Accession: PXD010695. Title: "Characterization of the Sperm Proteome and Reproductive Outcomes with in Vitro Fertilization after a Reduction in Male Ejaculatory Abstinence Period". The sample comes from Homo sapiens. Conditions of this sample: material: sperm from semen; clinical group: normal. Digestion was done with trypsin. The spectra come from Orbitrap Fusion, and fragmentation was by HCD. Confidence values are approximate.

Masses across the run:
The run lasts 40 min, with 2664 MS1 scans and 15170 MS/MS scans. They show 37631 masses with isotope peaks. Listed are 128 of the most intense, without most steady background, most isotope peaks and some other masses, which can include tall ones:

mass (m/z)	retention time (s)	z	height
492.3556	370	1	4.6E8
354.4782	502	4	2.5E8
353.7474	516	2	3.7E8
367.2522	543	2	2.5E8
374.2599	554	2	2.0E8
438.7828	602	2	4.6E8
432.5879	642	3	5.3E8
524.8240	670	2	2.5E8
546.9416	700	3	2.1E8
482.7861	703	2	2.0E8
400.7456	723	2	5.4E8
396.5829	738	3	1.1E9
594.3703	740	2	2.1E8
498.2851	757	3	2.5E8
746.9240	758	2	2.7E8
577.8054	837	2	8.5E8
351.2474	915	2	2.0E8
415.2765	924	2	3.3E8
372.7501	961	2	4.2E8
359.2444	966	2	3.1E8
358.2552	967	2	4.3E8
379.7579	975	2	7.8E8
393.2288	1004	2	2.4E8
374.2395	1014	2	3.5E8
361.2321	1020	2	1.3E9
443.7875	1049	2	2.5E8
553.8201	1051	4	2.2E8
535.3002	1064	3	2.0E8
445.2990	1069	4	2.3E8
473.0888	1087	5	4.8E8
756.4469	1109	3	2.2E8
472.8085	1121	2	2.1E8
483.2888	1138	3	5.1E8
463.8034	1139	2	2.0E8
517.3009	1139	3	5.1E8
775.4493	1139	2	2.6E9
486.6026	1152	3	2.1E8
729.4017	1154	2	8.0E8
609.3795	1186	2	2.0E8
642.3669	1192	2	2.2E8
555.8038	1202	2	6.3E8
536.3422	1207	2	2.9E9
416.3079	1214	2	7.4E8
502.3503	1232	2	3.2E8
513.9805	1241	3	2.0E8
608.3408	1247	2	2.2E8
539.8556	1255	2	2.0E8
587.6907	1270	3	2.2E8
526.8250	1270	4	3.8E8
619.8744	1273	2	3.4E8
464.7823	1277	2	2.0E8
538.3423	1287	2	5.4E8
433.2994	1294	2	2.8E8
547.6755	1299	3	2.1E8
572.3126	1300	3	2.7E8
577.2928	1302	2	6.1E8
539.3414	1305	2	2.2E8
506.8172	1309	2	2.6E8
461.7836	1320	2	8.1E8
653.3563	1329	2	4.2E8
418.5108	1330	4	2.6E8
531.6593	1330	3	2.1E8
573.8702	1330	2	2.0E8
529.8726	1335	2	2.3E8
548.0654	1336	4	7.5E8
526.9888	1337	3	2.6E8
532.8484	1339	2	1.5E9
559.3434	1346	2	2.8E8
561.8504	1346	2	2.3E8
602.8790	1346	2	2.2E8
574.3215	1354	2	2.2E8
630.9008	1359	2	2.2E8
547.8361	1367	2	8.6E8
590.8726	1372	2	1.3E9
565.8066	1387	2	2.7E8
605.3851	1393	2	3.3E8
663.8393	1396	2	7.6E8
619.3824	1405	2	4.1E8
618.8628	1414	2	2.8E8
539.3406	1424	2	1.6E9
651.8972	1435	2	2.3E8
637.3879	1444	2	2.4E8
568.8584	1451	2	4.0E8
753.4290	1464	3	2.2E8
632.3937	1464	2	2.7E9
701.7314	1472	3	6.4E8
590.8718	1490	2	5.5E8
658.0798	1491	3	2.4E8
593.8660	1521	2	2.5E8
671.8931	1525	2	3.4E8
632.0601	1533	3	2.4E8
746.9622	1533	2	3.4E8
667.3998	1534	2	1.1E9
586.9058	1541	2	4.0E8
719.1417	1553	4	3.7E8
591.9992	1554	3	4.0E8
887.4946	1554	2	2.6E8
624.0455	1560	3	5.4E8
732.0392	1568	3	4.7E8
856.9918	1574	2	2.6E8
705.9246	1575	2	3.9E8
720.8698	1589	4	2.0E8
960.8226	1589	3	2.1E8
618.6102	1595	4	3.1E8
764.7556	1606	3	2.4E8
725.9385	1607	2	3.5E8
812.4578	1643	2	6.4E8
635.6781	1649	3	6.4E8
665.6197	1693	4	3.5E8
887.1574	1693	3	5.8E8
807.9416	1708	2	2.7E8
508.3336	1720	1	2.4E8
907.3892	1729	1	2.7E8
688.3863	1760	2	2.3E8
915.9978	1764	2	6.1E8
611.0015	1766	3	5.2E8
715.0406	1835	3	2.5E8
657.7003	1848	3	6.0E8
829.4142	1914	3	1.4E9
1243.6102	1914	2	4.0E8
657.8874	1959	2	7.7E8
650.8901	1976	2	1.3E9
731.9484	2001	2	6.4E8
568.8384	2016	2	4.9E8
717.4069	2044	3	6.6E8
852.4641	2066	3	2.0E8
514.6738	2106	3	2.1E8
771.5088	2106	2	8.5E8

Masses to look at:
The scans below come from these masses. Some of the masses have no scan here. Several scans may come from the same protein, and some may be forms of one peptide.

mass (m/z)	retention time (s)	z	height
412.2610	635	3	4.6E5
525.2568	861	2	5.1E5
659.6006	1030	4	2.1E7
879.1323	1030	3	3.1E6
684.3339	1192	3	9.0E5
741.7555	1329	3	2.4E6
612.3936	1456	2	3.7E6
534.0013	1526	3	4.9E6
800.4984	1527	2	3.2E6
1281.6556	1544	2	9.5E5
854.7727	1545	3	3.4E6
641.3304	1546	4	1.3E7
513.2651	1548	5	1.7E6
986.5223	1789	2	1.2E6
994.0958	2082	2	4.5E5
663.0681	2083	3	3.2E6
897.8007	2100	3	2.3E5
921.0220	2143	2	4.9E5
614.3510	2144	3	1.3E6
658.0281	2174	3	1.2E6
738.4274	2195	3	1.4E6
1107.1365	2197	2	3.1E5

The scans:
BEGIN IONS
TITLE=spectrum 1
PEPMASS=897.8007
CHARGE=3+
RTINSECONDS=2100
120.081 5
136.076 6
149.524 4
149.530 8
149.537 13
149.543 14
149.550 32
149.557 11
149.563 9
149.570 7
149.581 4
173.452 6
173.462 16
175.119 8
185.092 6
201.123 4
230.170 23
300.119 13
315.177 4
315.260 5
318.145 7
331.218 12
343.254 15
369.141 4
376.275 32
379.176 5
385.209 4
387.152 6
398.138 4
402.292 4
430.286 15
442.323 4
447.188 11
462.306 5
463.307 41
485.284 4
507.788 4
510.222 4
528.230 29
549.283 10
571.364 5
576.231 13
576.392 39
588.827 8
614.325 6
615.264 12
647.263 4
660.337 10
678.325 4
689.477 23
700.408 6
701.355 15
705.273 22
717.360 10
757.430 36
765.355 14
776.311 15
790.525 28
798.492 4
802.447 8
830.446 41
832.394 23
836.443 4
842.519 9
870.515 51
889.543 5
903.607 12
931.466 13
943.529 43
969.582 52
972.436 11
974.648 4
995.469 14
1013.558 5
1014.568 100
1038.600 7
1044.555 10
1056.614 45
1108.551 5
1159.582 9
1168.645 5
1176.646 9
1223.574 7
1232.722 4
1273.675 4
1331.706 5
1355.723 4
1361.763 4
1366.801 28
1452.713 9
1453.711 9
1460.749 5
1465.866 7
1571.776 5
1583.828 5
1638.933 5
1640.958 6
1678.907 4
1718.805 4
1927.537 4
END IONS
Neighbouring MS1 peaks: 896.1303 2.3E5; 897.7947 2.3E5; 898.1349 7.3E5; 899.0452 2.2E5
Marked peaks: [(175.12, "y1"), (230.17, "whole tag"), (300.12, "internal-PSD"), (315.18, "y3-64"), (315.26, "a1"), (343.25, "b1"), (379.18, "y3"), (387.15, "internal-SPSD"), (442.32, "b2"), (447.19, "internal-VMSE"), (485.28, "y5-64"), (528.23, "internal-PSDLD"), (549.28, "y5"), (571.36, "b3"), (614.33, "y6-64"), (678.33, "y6"), (700.41, "b4"), (701.36, "y7-64"), (757.43, "b5"), (765.36, "y7"), (832.39, "y8-64"), (842.52, "a6"), (870.52, "b6"), (931.47, "y9-64"), (969.58, "b7"), (995.47, "y9"), (1038.60, "b8-18"), (1044.56, "y10-64"), (1056.61, "b8"), (1108.55, "y10"), (1159.58, "y11-64"), (1223.57, "y11"), (1355.72, "b11"), (1571.78, "y15-64"), (1583.83, "b13"), (1678.91, "b14-18")]
Best match: (tmt)-LVEEGIVSPSDLDLVMSEGLGM(ox)R, probability 99%
Protein: Lambda-crystallin homolog (CRYL1, Q9Y2S2)
Looks chimeric with: (tmt)-EVSDGIIAPGYEEEALTILSK(tmt)/3 at m/z 898.16, with y1 376.28, y2 463.31, y3 576.39, b4 660.34, y4 689.48, b5 717.36, y5 790.53, b6 830.45, y6 903.61, b7 943.53, y7 974.65, b8 1014.57, b10 1168.65, b11 1331.71, b12 1460.75

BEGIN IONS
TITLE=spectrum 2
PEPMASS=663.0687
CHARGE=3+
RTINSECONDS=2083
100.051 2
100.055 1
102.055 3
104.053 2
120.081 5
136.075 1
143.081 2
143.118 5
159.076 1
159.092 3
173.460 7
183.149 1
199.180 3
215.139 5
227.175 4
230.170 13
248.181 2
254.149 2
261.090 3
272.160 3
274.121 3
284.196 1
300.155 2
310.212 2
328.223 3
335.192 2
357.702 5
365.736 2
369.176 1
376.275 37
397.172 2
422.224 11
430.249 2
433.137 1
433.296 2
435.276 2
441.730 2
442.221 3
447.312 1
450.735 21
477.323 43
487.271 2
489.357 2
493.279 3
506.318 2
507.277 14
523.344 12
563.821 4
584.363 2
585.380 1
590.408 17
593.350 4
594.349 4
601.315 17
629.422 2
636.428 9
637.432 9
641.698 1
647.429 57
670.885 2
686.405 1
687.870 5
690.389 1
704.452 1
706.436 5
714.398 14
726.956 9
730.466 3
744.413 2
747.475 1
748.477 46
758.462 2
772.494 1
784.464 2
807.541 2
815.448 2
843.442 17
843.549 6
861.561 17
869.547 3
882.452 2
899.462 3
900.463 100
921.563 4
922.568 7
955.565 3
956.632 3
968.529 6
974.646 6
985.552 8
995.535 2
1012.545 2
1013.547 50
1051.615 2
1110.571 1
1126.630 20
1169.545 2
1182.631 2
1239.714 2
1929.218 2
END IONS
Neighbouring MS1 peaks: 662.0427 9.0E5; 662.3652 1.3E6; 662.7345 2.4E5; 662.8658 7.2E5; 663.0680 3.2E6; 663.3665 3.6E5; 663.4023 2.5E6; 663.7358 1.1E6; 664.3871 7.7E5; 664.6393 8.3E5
Marked peaks: [(102.06, "imm(E)"), (159.08, "internal-TG"), (199.18, "internal-IL-28"), (215.14, "internal-LT"), (227.18, "internal-IL"), (230.17, "whole tag"), (254.15, "internal-LTG-18"), (272.16, "internal-LTG"), (284.20, "internal-GIL"), (300.16, "internal-LEG"), (310.21, "internal-LLT-18"), (328.22, "internal-LLT"), (365.74, "y5-18(2+)"), (376.28, "y1"), (430.25, "b2"), (477.32, "y2"), (487.27, "b3"), (590.41, "y3"), (601.32, "b4"), (629.42, "y4-18"), (647.43, "y4"), (686.41, "a5"), (714.40, "b5"), (730.47, "y5-18"), (748.48, "y5"), (815.45, "a6"), (843.44, "b6"), (843.55, "y6-18"), (861.56, "y6"), (882.45, "b7-18"), (900.46, "b7"), (956.63, "y7-18"), (974.65, "y7"), (985.55, "a8"), (995.54, "b8-18"), (1013.55, "b8"), (1126.63, "b9"), (1239.71, "b10")]
Best match: (tmt)-EAGNLEGILLTGLTK(tmt), probability 99%
Protein: GATOR2 complex protein MIOS (MIOS, Q9NXC5)

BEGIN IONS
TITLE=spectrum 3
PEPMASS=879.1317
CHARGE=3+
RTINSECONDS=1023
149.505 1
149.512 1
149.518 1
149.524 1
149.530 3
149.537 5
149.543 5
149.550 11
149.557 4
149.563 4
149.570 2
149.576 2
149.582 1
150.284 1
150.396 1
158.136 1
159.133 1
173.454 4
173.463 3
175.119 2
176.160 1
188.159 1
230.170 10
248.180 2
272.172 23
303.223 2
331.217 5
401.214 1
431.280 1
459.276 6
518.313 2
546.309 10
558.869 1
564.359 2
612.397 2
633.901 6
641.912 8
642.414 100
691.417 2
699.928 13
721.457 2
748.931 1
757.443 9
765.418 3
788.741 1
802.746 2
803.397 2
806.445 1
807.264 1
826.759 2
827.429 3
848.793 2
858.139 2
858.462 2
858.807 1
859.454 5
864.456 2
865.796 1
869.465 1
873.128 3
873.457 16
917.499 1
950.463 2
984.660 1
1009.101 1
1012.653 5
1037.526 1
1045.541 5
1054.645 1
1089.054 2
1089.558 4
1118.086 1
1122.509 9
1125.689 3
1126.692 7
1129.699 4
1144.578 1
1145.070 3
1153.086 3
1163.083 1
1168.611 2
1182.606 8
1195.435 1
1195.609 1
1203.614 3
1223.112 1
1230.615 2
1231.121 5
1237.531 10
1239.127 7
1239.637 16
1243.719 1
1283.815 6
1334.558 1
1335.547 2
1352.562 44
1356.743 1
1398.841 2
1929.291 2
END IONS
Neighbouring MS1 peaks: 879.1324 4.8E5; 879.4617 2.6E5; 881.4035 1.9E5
Marked peaks: [(175.12, "y1"), (230.17, "whole tag"), (272.17, "y2"), (303.22, "a1"), (331.22, "b1"), (401.21, "y3"), (431.28, "a2"), (459.28, "b2"), (518.31, "a3"), (546.31, "b3"), (633.90, "y7-17(2+)"), (642.41, "y7(2+)"), (691.42, "y8-17(2+)"), (699.93, "y8(2+)"), (748.93, "y9-17(2+)"), (757.44, "y9(2+)"), (803.40, "b5"), (806.45, "y10-17(2+)"), (873.13, "prec-18(3+)"), (873.46, "prec-17(3+)"), (950.46, "b6"), (1012.65, "internal-PAK(tmt)K(tmt)E"), (1045.54, "y14(2+)"), (1089.05, "y15(2+)"), (1089.56, "y15(2+) iso1"), (1118.09, "b14(2+)"), (1122.51, "b8"), (1144.58, "y16-17(2+)"), (1153.09, "y16(2+)"), (1182.61, "b15(2+)"), (1231.12, "b16(2+)"), (1237.53, "b9"), (1283.82, "y7"), (1334.56, "b10-18"), (1335.55, "b10-17"), (1352.56, "b10"), (1398.84, "y8")]
Best match: (tmt)-TQSPC(cam)FGDDDPAK(tmt)K(tmt)EPR, probability 99%
Protein: Secernin-1 (SCRN1, Q12765)

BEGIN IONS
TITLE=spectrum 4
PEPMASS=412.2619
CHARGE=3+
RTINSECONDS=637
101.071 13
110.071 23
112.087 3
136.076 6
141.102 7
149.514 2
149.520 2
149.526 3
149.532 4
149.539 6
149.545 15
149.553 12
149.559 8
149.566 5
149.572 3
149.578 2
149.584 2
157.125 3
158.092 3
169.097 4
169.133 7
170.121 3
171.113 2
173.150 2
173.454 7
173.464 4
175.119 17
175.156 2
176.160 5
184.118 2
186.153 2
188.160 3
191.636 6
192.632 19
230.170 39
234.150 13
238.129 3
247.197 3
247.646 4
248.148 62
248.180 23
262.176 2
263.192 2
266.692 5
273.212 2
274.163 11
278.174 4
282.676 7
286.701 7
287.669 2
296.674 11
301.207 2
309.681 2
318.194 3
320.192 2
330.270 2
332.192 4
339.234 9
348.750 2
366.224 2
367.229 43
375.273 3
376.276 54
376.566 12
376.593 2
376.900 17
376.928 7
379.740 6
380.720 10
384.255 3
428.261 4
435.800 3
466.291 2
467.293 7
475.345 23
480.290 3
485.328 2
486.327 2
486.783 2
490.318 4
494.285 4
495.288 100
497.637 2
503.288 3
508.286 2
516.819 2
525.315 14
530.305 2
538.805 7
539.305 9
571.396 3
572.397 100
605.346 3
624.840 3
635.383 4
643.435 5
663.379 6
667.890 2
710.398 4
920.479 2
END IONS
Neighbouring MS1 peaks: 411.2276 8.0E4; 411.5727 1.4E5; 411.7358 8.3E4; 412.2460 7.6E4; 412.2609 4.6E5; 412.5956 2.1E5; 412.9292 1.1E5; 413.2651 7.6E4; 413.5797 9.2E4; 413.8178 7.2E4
Marked peaks: [(101.07, "imm(Q)"), (110.07, "imm(H)"), (141.10, "internal-PA-28"), (169.10, "internal-PA"), (184.12, "b1(2+)"), (230.17, "whole tag"), (248.15, "b2(2+)"), (286.70, "y3(2+)"), (287.67, "b3-18(2+)"), (296.67, "b3(2+)"), (332.19, "b4(2+)"), (339.23, "a1"), (367.23, "b1"), (376.28, "y1"), (380.72, "b5(2+)"), (467.29, "a2"), (475.35, "y2"), (495.29, "b2"), (572.40, "y3"), (635.38, "a4"), (643.44, "y4"), (663.38, "b4")]
Best match: (tmt)-HQPAPVK(tmt), probability 99%
Protein: La-related protein 1B (LARP1B, Q659C4)

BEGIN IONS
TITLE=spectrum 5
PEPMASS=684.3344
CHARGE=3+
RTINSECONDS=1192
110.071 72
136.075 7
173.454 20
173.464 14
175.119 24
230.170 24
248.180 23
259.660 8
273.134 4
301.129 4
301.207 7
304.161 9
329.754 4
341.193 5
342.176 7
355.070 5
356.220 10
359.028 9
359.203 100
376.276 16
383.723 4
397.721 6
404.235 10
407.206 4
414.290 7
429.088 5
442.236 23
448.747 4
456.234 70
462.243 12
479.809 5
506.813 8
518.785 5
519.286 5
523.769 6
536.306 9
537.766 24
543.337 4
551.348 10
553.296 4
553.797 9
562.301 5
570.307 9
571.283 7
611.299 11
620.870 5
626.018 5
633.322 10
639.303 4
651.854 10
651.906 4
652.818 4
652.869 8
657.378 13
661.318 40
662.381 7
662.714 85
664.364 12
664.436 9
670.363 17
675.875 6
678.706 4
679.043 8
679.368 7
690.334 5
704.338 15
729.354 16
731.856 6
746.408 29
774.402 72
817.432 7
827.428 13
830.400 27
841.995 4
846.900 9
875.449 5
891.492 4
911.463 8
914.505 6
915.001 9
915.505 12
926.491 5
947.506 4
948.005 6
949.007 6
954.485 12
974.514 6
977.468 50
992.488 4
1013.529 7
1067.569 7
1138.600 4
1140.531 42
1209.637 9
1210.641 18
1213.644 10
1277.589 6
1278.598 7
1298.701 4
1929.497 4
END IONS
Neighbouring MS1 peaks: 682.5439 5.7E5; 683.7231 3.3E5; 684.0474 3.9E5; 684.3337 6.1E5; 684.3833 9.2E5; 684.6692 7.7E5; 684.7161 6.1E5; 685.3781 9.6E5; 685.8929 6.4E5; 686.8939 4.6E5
Marked peaks: [(110.07, "imm(H)"), (136.08, "imm(Y)"), (175.12, "y1"), (230.17, "whole tag"), (273.13, "internal-HY-28"), (301.13, "internal-HY"), (341.19, "y3-18"), (342.18, "y3-17"), (359.20, "y3"), (404.24, "b2"), (456.23, "b6(2+)"), (537.77, "b7(2+)"), (571.28, "y5"), (611.30, "b8(2+)"), (639.30, "y11(2+)"), (652.82, "b9-18(2+)"), (661.32, "b4"), (690.33, "b10(2+)"), (729.35, "y7"), (731.86, "b11-18(2+)"), (774.40, "b5"), (830.40, "y8"), (846.90, "b13(2+)"), (911.46, "b6"), (977.47, "y9"), (1140.53, "y10"), (1277.59, "y11"), (1278.60, "y11 iso1")]
Best match: (tmt)-SSPC(cam)IHYFTGTPDPSR, probability 99%
Protein: Secernin-1 (SCRN1, Q12765)
Looks chimeric with: (tmt)-K(tmt)VAGM(ox)DVELTVEER/3 at m/z 684.05, with y2 304.16, y5 633.32, y6 746.41, y7 875.45, y8 974.51

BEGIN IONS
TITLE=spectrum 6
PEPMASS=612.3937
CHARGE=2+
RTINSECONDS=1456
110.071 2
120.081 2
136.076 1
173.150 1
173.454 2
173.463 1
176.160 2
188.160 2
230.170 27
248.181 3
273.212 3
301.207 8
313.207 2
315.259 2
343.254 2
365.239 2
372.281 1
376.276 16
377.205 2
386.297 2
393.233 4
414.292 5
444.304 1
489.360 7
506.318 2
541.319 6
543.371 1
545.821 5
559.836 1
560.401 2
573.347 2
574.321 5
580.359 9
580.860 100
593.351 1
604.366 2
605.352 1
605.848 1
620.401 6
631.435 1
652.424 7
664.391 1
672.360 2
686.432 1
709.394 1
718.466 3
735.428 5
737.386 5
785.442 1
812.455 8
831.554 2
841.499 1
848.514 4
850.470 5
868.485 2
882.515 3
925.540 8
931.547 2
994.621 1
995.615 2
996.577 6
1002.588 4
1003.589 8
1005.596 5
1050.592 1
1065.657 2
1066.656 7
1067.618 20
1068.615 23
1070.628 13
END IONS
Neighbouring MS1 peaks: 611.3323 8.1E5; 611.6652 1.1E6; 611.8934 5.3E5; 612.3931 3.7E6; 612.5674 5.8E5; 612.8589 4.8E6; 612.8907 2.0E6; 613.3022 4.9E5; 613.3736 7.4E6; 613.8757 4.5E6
Marked peaks: [(136.08, "imm(Y)"), (230.17, "whole tag"), (365.24, "a1"), (376.28, "y1"), (393.23, "b1"), (489.36, "y2"), (506.32, "b2"), (543.37, "y3-17"), (560.40, "y3"), (593.35, "b3"), (631.44, "y4"), (664.39, "b4"), (718.47, "y5"), (735.43, "b5"), (831.55, "y6"), (848.51, "b6")]
Best match: (tmt)-YLSAALK(tmt), probability 90%
Protein: BAR/IMD domain-containing adapter protein 2 (BAIAP2, Q9UQB8)

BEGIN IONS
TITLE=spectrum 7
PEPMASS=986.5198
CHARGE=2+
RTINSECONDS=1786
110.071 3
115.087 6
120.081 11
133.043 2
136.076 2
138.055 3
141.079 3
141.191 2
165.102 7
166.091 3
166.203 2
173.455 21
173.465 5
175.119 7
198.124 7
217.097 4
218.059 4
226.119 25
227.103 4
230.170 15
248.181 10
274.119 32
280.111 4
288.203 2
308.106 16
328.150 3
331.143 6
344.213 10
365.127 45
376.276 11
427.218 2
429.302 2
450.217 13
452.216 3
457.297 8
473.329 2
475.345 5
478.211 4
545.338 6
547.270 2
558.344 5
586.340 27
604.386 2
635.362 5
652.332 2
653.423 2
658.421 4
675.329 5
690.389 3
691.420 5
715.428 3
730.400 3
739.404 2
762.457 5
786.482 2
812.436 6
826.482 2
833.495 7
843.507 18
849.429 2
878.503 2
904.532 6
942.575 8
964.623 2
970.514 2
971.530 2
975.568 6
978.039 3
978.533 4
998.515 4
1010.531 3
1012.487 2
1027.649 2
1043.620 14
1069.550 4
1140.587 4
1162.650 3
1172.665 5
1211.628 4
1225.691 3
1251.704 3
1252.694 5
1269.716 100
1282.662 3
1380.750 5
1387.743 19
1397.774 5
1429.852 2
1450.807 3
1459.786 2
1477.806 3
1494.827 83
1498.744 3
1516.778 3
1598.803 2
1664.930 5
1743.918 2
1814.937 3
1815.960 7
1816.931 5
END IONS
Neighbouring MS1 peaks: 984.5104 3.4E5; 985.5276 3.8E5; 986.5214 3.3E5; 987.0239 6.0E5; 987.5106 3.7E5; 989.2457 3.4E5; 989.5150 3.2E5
Marked peaks: none made
Best match: not identified
Part of the spectrum fits: (tmt)-NLEPEWAAAASEVK(tmt)/2 at m/z 987.04, with y1 376.28, b2 457.30, y2 475.35, b3 586.34, y3 604.39, y4 691.42, y5 762.46, b5 812.44, y6 833.50, y7 904.53, y8 975.57, b6 998.52, b7 1069.55, b8 1140.59, b9 1211.63, b10 1282.66, y11 1387.74, b12 1498.74, y12 1516.78

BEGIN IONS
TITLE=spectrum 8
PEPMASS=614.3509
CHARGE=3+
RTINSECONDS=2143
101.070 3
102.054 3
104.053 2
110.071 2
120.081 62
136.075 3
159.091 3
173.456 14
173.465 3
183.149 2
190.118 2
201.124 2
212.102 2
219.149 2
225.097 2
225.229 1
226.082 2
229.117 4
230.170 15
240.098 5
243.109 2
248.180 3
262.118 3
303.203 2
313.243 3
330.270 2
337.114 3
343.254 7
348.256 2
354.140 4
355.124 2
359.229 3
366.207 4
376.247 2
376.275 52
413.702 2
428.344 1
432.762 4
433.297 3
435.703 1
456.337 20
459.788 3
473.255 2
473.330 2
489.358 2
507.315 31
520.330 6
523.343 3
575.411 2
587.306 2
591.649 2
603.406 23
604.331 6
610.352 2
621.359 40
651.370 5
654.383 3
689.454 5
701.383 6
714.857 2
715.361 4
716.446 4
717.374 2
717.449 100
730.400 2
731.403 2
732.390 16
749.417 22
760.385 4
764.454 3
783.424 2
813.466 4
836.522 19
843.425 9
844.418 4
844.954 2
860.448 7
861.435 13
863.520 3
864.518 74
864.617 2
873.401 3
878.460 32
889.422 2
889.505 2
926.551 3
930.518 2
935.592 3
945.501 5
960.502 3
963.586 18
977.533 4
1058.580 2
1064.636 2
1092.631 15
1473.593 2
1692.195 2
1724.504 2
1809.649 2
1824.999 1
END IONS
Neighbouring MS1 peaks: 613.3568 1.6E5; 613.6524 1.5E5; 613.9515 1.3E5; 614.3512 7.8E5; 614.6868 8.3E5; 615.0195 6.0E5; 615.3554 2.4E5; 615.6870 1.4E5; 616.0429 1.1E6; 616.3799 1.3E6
Marked peaks: [(101.07, "imm(Q)"), (102.05, "imm(E)"), (104.05, "imm(M)"), (120.08, "imm(F)"), (201.12, "internal-VE-28"), (229.12, "internal-VE"), (230.17, "whole tag"), (243.11, "internal-QN"), (262.12, "internal-FN"), (343.25, "b1"), (376.28, "y1"), (428.34, "a2"), (456.34, "b2"), (507.32, "y2"), (575.41, "a3"), (603.41, "b3"), (604.33, "y3-17"), (621.36, "y3"), (689.45, "a4"), (717.45, "b4"), (731.40, "y4-18"), (732.39, "y4-17"), (749.42, "y4"), (836.52, "a5"), (860.45, "y5-18"), (861.44, "y5-17"), (864.52, "b5"), (878.46, "y5"), (935.59, "a6"), (960.50, "y6-17"), (963.59, "b6"), (977.53, "y6"), (1064.64, "a7"), (1092.63, "b7")]
Best match: (tmt)-LLFNFVEQNMK(tmt), probability 99%
Protein: Protein mono-ADP-ribosyltransferase PARP14 (PARP14, Q460N5)

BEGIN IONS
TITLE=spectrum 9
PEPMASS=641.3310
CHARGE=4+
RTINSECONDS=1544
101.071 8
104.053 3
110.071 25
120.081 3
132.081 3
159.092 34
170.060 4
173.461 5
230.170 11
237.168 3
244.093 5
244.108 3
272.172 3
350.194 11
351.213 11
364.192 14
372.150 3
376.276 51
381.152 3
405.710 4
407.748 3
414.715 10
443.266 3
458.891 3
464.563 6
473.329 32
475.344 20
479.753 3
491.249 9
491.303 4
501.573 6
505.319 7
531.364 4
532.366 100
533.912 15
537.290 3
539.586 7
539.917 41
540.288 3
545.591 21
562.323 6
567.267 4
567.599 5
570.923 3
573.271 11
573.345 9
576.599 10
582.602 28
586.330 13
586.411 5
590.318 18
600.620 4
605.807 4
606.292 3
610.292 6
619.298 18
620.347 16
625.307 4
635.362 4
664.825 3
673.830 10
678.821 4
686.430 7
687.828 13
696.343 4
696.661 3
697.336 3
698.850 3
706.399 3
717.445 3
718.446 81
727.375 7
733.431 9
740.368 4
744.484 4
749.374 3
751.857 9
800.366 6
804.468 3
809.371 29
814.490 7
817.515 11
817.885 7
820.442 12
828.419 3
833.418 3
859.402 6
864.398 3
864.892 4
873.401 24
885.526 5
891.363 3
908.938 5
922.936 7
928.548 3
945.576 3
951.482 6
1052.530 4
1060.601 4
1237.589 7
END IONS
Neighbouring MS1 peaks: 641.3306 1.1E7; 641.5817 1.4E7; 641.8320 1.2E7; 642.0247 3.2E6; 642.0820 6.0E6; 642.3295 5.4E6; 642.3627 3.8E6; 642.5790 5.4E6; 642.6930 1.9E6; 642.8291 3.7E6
Marked peaks: [(101.07, "imm(Q)"), (110.07, "imm(H)"), (120.08, "imm(F)"), (159.09, "imm(W)"), (230.17, "whole tag"), (244.09, "internal-QD"), (244.11, "internal-WG"), (351.21, "y4-17(2+)"), (364.19, "b4(2+)"), (372.15, "internal-QDQ"), (376.28, "y1"), (381.15, "internal-DHQ"), (405.71, "b5-18(2+)"), (414.72, "b5(2+)"), (458.89, "b9(3+)"), (475.34, "y2"), (491.25, "b2"), (501.57, "b10(3+)"), (532.37, "y3"), (539.92, "b11(3+)"), (562.32, "a3"), (582.60, "b12(3+)"), (590.32, "b3"), (610.29, "b8-18(2+)"), (619.30, "b8(2+)"), (678.82, "b9-18(2+)"), (687.83, "b9(2+)"), (696.66, "b15(3+)"), (718.45, "y4"), (727.38, "b4"), (751.86, "b10(2+)"), (800.37, "b11-18(2+)"), (809.37, "b11(2+)"), (817.52, "y5"), (828.42, "b5"), (864.40, "b12-18(2+)"), (864.89, "b12-17(2+)"), (873.40, "b12(2+)"), (922.94, "b13(2+)"), (928.55, "y6-17"), (945.58, "y6"), (1060.60, "y7"), (1237.59, "b8")]
Best match: (tmt)-TC(cam)VHTFFDHQDQVWGVK(tmt), probability 99%
Protein: Superkiller complex protein 8 (SKIC8, Q9GZS3)

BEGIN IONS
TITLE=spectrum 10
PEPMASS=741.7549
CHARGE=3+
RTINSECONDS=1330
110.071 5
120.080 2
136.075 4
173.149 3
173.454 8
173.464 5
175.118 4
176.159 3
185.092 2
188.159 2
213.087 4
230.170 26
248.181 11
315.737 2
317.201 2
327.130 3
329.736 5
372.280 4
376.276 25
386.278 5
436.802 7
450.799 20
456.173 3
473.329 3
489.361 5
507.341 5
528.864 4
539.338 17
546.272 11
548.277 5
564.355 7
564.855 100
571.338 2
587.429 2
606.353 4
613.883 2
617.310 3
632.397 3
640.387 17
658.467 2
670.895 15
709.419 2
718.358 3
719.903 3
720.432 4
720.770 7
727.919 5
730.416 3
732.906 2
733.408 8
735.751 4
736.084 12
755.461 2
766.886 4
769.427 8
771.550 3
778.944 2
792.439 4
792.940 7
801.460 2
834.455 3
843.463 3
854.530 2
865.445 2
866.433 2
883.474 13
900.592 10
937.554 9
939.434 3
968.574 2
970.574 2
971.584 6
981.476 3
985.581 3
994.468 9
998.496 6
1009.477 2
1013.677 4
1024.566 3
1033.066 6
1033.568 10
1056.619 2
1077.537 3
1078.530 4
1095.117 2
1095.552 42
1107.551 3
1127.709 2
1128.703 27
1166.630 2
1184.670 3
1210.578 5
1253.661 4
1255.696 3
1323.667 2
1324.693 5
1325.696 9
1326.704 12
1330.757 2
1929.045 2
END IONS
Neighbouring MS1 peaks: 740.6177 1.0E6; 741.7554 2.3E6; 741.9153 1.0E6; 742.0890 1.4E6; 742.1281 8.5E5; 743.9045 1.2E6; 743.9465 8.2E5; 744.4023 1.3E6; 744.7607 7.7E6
Marked peaks: [(136.08, "imm(Y)"), (185.09, "internal-DP-28"), (213.09, "internal-DP"), (230.17, "whole tag"), (327.13, "internal-PDN"), (329.74, "b2(2+)"), (376.28, "y1"), (386.28, "b3(2+)"), (450.80, "b4(2+)"), (456.17, "internal-PDNE"), (507.34, "b5(2+)"), (539.34, "y2"), (548.28, "y7(2+)"), (564.86, "b6(2+)"), (587.43, "b1"), (640.39, "y3"), (658.47, "b2"), (670.90, "b8(2+)"), (727.92, "b9(2+)"), (735.75, "prec-18(3+)"), (736.08, "prec-17(3+)"), (769.43, "y4"), (771.55, "b3"), (792.44, "b10(2+)"), (792.94, "b10(2+) iso1"), (834.46, "b11-17(2+)"), (883.47, "y5"), (900.59, "b4"), (981.48, "y6-17"), (998.50, "y6"), (1013.68, "b5"), (1077.54, "y7-18"), (1078.53, "y7-17"), (1095.55, "y7"), (1128.70, "b6"), (1210.58, "y8"), (1323.67, "y9")]
Best match: (tmt)-K(tmt)ALELDPDNETYK(tmt), probability 99%
Protein: Small glutamine-rich tetratricopeptide repeat-containing protein alpha (SGTA, O43765)

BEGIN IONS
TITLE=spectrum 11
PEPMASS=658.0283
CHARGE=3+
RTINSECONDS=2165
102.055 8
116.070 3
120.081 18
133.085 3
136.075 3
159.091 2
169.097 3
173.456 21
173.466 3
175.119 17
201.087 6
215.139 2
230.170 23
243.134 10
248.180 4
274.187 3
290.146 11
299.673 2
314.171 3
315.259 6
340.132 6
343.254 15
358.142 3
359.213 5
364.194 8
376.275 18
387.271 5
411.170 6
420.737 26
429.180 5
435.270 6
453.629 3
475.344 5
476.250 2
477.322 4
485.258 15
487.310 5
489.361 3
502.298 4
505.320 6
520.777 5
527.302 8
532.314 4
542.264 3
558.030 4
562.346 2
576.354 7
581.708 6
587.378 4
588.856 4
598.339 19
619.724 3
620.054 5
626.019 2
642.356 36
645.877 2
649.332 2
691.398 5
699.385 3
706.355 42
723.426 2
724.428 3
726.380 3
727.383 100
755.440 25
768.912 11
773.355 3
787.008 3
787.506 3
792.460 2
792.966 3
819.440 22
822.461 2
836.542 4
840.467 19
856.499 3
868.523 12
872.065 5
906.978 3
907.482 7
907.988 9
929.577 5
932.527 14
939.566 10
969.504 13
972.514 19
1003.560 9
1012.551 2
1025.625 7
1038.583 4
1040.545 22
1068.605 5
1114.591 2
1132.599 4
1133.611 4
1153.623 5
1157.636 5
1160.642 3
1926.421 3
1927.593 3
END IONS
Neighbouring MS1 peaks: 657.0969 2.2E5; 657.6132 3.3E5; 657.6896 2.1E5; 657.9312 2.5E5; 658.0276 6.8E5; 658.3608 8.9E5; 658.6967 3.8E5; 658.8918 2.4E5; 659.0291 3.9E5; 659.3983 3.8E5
Marked peaks: [(102.06, "imm(E)"), (175.12, "y1"), (230.17, "whole tag"), (274.19, "y2"), (314.17, "internal-AEI"), (359.21, "b1"), (387.27, "y3"), (502.30, "y4"), (527.30, "b3"), (598.34, "b4"), (642.36, "y6-64"), (649.33, "y5"), (699.39, "a5"), (706.36, "y6"), (727.38, "b5"), (755.44, "y7-64"), (819.44, "y7"), (822.46, "b6-18"), (840.47, "b6"), (868.52, "y8-64"), (932.53, "y8"), (939.57, "y9-64"), (969.50, "b7"), (1003.56, "y9"), (1012.55, "a8"), (1040.55, "b8"), (1068.61, "y10-64"), (1114.59, "y10-18"), (1132.60, "y10"), (1133.61, "y10 iso1"), (1153.62, "b9")]
Best match: (tmt)-EPAAEIEALLGM(ox)DLVR, probability 99%
Protein: Secernin-1 (SCRN1, Q12765)

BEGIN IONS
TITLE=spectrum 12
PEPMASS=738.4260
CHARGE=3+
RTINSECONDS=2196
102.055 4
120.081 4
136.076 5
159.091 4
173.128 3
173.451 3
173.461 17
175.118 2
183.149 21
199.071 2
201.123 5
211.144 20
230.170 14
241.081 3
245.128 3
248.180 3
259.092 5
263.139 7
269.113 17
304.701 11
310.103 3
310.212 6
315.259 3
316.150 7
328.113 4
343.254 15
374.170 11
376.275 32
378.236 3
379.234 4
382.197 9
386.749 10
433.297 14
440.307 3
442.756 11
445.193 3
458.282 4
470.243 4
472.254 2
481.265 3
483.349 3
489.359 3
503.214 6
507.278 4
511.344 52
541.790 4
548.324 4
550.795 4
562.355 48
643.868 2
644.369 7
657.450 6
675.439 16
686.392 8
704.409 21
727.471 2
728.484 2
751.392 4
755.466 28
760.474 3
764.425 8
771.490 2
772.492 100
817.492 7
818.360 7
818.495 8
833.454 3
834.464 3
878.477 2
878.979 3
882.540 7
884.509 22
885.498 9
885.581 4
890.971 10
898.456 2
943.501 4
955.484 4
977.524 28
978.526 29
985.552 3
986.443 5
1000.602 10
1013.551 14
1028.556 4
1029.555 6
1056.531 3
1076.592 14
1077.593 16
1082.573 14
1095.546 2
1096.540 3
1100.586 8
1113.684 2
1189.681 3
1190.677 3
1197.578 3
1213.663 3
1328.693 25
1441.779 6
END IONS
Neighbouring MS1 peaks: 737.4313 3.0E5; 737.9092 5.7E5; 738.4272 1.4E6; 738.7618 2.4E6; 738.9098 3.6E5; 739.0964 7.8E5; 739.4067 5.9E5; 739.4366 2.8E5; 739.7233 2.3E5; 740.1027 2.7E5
Marked peaks: [(102.06, "imm(E)"), (120.08, "imm(F)"), (159.09, "imm(W)"), (173.13, "internal-SL-28"), (183.15, "internal-LP-28"), (201.12, "internal-SL"), (211.14, "internal-LP"), (230.17, "whole tag"), (241.08, "internal-EE-18"), (245.13, "internal-PF"), (259.09, "internal-EE"), (315.26, "a1"), (316.15, "internal-SLD"), (343.25, "b1"), (374.17, "internal-PFE"), (376.28, "y1"), (378.24, "y4-17(2+)"), (386.75, "y4(2+)"), (440.31, "b2"), (445.19, "internal-ESLD"), (483.35, "a3"), (503.21, "internal-PFEE"), (511.34, "b3"), (562.36, "y2"), (675.44, "y3"), (727.47, "a5"), (755.47, "b5"), (772.49, "y4"), (878.48, "y13-18(2+)"), (878.98, "y13-17(2+)"), (884.51, "b6"), (885.58, "y5"), (985.55, "a7"), (1000.60, "y6"), (1013.55, "b7"), (1082.57, "b8-18"), (1100.59, "b8"), (1113.68, "y7"), (1213.66, "b9"), (1328.69, "b10"), (1441.78, "b11")]
Best match: (tmt)-LPAPFEESLDLPLWK(tmt), probability 99%
Protein: Protein mono-ADP-ribosyltransferase PARP14 (PARP14, Q460N5)

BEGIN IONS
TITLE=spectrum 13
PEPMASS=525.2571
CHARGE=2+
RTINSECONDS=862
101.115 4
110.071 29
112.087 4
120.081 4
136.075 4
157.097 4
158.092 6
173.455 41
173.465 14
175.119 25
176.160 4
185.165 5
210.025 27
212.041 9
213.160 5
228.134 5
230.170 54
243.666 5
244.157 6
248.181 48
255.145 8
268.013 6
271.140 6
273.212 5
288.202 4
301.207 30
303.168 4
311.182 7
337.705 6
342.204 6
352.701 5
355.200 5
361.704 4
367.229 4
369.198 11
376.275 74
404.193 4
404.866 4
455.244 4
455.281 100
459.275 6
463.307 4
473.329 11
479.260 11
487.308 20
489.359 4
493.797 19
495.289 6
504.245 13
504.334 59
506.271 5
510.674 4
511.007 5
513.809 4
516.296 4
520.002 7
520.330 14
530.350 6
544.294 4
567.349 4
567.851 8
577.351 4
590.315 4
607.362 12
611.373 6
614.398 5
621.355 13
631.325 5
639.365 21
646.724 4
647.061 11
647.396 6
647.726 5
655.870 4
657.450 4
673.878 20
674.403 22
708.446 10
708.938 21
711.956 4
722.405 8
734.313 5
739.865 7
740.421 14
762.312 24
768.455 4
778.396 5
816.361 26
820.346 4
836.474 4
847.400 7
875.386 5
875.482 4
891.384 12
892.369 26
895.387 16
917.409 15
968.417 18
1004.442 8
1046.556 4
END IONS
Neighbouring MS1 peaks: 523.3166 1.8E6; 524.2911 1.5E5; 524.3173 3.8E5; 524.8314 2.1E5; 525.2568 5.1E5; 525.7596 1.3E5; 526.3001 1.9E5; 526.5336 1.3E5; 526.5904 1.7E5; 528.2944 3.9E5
Marked peaks: none made
Best match: unassigned

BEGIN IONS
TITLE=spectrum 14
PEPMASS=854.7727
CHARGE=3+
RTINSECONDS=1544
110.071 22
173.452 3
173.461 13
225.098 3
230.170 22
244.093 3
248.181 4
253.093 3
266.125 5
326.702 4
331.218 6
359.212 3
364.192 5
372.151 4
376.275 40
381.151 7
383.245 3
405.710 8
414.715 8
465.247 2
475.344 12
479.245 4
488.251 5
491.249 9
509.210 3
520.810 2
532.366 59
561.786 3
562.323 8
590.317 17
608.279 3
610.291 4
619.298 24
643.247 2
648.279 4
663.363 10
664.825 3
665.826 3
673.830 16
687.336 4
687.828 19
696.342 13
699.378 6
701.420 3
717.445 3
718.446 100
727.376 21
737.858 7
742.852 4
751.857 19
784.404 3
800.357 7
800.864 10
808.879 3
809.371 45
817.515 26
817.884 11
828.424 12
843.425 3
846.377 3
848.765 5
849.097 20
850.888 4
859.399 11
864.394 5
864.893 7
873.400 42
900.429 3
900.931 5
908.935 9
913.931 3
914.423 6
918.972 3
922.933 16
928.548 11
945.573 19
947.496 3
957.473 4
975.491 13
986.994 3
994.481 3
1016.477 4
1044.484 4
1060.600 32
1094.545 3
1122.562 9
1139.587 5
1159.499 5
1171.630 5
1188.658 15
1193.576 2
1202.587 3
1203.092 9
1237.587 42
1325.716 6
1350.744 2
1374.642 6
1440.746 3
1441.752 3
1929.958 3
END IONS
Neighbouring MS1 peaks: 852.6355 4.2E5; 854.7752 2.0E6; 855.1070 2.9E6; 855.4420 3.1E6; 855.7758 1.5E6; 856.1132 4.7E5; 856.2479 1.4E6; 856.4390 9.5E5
Same neutral mass as scan 9, in a different charge state and at about the same time. Recurring here: scan 9's b13(2+), y1, y2, y3, y4, y5, y6 and y7.
Marked peaks: [(110.07, "imm(H)"), (225.10, "internal-DH-28"), (230.17, "whole tag"), (244.09, "internal-QD"), (253.09, "internal-DH"), (266.13, "internal-HQ"), (331.22, "b1"), (364.19, "b4(2+)"), (372.15, "internal-QDQ"), (376.28, "y1"), (381.15, "internal-DHQ"), (405.71, "b5-18(2+)"), (414.72, "b5(2+)"), (475.34, "y2"), (479.25, "b6-18(2+)"), (488.25, "b6(2+)"), (491.25, "b2"), (509.21, "internal-HQDQ"), (532.37, "y3"), (561.79, "b7(2+)"), (562.32, "a3"), (590.32, "b3"), (610.29, "b8-18(2+)"), (619.30, "b8(2+)"), (663.36, "y9(2+)"), (687.83, "b9(2+)"), (699.38, "a4"), (701.42, "y4-17"), (718.45, "y4"), (727.38, "b4"), (742.85, "b10-18(2+)"), (751.86, "b10(2+)"), (800.86, "b11-17(2+)"), (809.37, "b11(2+)"), (817.52, "y5"), (828.42, "b5"), (848.77, "prec-18(3+)"), (849.10, "prec-17(3+)"), (864.39, "b12-18(2+)"), (864.89, "b12-17(2+)"), (873.40, "b12(2+)"), (913.93, "b13-18(2+)"), (914.42, "b13-17(2+)"), (922.93, "b13(2+)"), (928.55, "y6-17"), (945.57, "y6"), (947.50, "a6"), (975.49, "b6"), (986.99, "y14(2+)"), (1044.48, "b15(2+)"), (1060.60, "y7"), (1122.56, "b7"), (1171.63, "y8-17"), (1188.66, "y8"), (1237.59, "b8"), (1325.72, "y9"), (1374.64, "b9"), (1440.75, "y10"), (1441.75, "y10 iso1")]
Best match: (tmt)-TC(cam)VHTFFDHQDQVWGVK(tmt), probability 99%
Protein: Superkiller complex protein 8 (SKIC8, Q9GZS3)

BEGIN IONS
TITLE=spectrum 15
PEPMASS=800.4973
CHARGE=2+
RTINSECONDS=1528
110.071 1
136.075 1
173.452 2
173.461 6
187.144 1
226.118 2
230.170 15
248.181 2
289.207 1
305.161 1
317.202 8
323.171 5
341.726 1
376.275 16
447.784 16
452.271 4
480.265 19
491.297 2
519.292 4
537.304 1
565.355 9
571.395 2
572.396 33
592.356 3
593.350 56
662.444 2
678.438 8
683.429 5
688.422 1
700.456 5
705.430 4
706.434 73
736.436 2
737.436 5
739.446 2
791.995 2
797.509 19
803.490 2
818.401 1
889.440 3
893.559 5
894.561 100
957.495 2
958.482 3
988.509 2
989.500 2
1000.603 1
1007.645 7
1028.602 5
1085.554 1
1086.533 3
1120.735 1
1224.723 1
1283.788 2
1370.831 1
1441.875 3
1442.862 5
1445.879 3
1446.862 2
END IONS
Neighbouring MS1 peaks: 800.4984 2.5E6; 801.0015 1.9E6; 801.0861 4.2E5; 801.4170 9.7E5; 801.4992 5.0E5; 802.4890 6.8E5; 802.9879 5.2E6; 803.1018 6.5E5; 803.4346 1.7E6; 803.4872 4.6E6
Marked peaks: [(136.08, "imm(Y)"), (226.12, "internal-PQ"), (230.17, "whole tag"), (289.21, "a1"), (317.20, "b1"), (323.17, "internal-PPQ"), (376.28, "y1"), (447.78, "y6(2+)"), (452.27, "a2"), (480.27, "b2"), (519.29, "internal-PPQPV"), (565.36, "a3"), (572.40, "y3"), (593.35, "b3"), (678.44, "a4"), (683.43, "y4-17"), (688.42, "b4-18"), (700.46, "y4"), (706.43, "b4"), (797.51, "y5"), (803.49, "b5"), (894.56, "y6"), (1000.60, "a7"), (1007.65, "y7"), (1028.60, "b7"), (1120.74, "y8"), (1224.72, "b9"), (1283.79, "y9")]
Best match: (tmt)-SYLLPPQPVK(tmt), probability 99%
Protein: Calcipressin-3 (RCAN3, Q9UKA8)

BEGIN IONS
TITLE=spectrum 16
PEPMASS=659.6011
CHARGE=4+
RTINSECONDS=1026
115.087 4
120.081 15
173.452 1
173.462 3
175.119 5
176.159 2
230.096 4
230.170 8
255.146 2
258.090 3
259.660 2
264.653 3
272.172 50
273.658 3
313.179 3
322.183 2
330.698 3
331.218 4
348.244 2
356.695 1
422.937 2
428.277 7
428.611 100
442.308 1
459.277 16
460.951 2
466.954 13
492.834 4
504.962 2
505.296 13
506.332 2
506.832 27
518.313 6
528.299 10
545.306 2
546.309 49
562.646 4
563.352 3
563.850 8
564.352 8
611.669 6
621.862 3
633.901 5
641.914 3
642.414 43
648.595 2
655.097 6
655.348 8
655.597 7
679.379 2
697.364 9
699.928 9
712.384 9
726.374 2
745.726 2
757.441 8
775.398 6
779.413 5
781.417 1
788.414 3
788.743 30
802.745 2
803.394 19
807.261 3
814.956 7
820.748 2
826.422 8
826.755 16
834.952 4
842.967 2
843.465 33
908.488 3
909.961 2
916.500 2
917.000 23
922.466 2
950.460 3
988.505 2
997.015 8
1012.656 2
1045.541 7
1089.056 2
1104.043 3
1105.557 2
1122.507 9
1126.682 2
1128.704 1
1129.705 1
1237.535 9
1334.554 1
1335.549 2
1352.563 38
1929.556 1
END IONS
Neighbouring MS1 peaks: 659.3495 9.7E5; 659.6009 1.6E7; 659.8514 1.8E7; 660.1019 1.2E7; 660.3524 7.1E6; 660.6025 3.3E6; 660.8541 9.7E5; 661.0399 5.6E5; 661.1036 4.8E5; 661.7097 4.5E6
The same neutral mass as scan 3, at another charge and at about the same time. Shared peaks include that scan's b10, y1, y2, y7(2+), y8(2+), y9(2+), y14(2+) and y15(2+).
Marked peaks: [(120.08, "imm(F)"), (175.12, "y1"), (230.10, "internal-PC(cam)-28"), (230.17, "whole tag"), (255.15, "y2-17"), (258.09, "internal-PC(cam)"), (272.17, "y2"), (331.22, "b1"), (428.61, "y7(3+)"), (459.28, "b2"), (466.95, "y8(3+)"), (505.30, "y9(3+)"), (518.31, "a3"), (528.30, "b3-18"), (546.31, "b3"), (562.65, "y11(3+)"), (611.67, "y12(3+)"), (633.90, "y7-17(2+)"), (642.41, "y7(2+)"), (655.10, "prec-18(4+)"), (655.35, "prec-17(4+)"), (655.60, "prec-17(4+) iso1"), (697.36, "y14(3+)"), (699.93, "y8(2+)"), (726.37, "y15(3+)"), (745.73, "b14(3+)"), (757.44, "y9(2+)"), (775.40, "a5"), (788.74, "b15(3+)"), (803.39, "b5"), (814.96, "y10(2+)"), (834.95, "y11-17(2+)"), (843.47, "y11(2+)"), (908.49, "y12-17(2+)"), (917.00, "y12(2+)"), (922.47, "a6"), (950.46, "b6"), (988.51, "y13-17(2+)"), (997.02, "y13(2+)"), (1012.66, "internal-PAK(tmt)K(tmt)E"), (1045.54, "y14(2+)"), (1089.06, "y15(2+)"), (1122.51, "b8"), (1237.54, "b9"), (1334.55, "b10-18"), (1335.55, "b10-18 iso1"), (1352.56, "b10")]
Best match: (tmt)-TQSPC(cam)FGDDDPAK(tmt)K(tmt)EPR, probability 99%
Protein: Secernin-1 (SCRN1, Q12765)

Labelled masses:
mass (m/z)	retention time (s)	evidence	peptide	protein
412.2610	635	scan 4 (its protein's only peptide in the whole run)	(tmt)-HQPAPVK(tmt)	LARP1B (rests on one peptide)
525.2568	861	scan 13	unlabelled	-
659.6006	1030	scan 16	(tmt)-TQSPC(cam)FGDDDPAK(tmt)K(tmt)EPR	SCRN1
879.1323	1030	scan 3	(tmt)-TQSPC(cam)FGDDDPAK(tmt)K(tmt)EPR	SCRN1
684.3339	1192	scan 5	(tmt)-SSPC(cam)IHYFTGTPDPSR	SCRN1
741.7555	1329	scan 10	(tmt)-K(tmt)ALELDPDNETYK(tmt)	SGTA
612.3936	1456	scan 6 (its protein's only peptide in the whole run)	(tmt)-YLSAALK(tmt)	BAIAP2 (rests on one peptide)
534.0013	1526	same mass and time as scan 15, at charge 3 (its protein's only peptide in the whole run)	(tmt)-SYLLPPQPVK(tmt)	RCAN3 (rests on one peptide)
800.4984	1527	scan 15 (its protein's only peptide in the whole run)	(tmt)-SYLLPPQPVK(tmt)	RCAN3 (rests on one peptide)
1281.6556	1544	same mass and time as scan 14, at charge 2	(tmt)-TC(cam)VHTFFDHQDQVWGVK(tmt)	SKIC8
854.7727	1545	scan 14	(tmt)-TC(cam)VHTFFDHQDQVWGVK(tmt)	SKIC8
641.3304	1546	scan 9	(tmt)-TC(cam)VHTFFDHQDQVWGVK(tmt)	SKIC8
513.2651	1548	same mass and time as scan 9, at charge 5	(tmt)-TC(cam)VHTFFDHQDQVWGVK(tmt)	SKIC8
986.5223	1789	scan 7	unlabelled	-
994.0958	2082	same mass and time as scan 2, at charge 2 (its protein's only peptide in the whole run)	(tmt)-EAGNLEGILLTGLTK(tmt)	MIOS (rests on one peptide)
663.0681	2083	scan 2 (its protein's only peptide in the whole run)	(tmt)-EAGNLEGILLTGLTK(tmt)	MIOS (rests on one peptide)
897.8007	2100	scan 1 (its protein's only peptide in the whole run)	(tmt)-LVEEGIVSPSDLDLVMSEGLGM(ox)R	CRYL1 (rests on one peptide)
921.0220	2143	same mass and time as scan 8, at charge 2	(tmt)-LLFNFVEQNMK(tmt)	PARP14
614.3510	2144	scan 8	(tmt)-LLFNFVEQNMK(tmt)	PARP14
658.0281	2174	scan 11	(tmt)-EPAAEIEALLGM(ox)DLVR	SCRN1
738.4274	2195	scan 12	(tmt)-LPAPFEESLDLPLWK(tmt)	PARP14
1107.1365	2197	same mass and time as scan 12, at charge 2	(tmt)-LPAPFEESLDLPLWK(tmt)	PARP14

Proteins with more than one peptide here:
- Scans 3, 5, 11 and 16: 3 peptides of Secernin-1 (SCRN1, Q12765). These scans cover residues 99-114, 287-302 and 320-336 of its 414 residues.
- Scans 8 and 12: 2 peptides of Protein mono-ADP-ribosyltransferase PARP14 (PARP14, Q460N5). These scans cover residues 318-332 and 660-670 of its 1801 residues.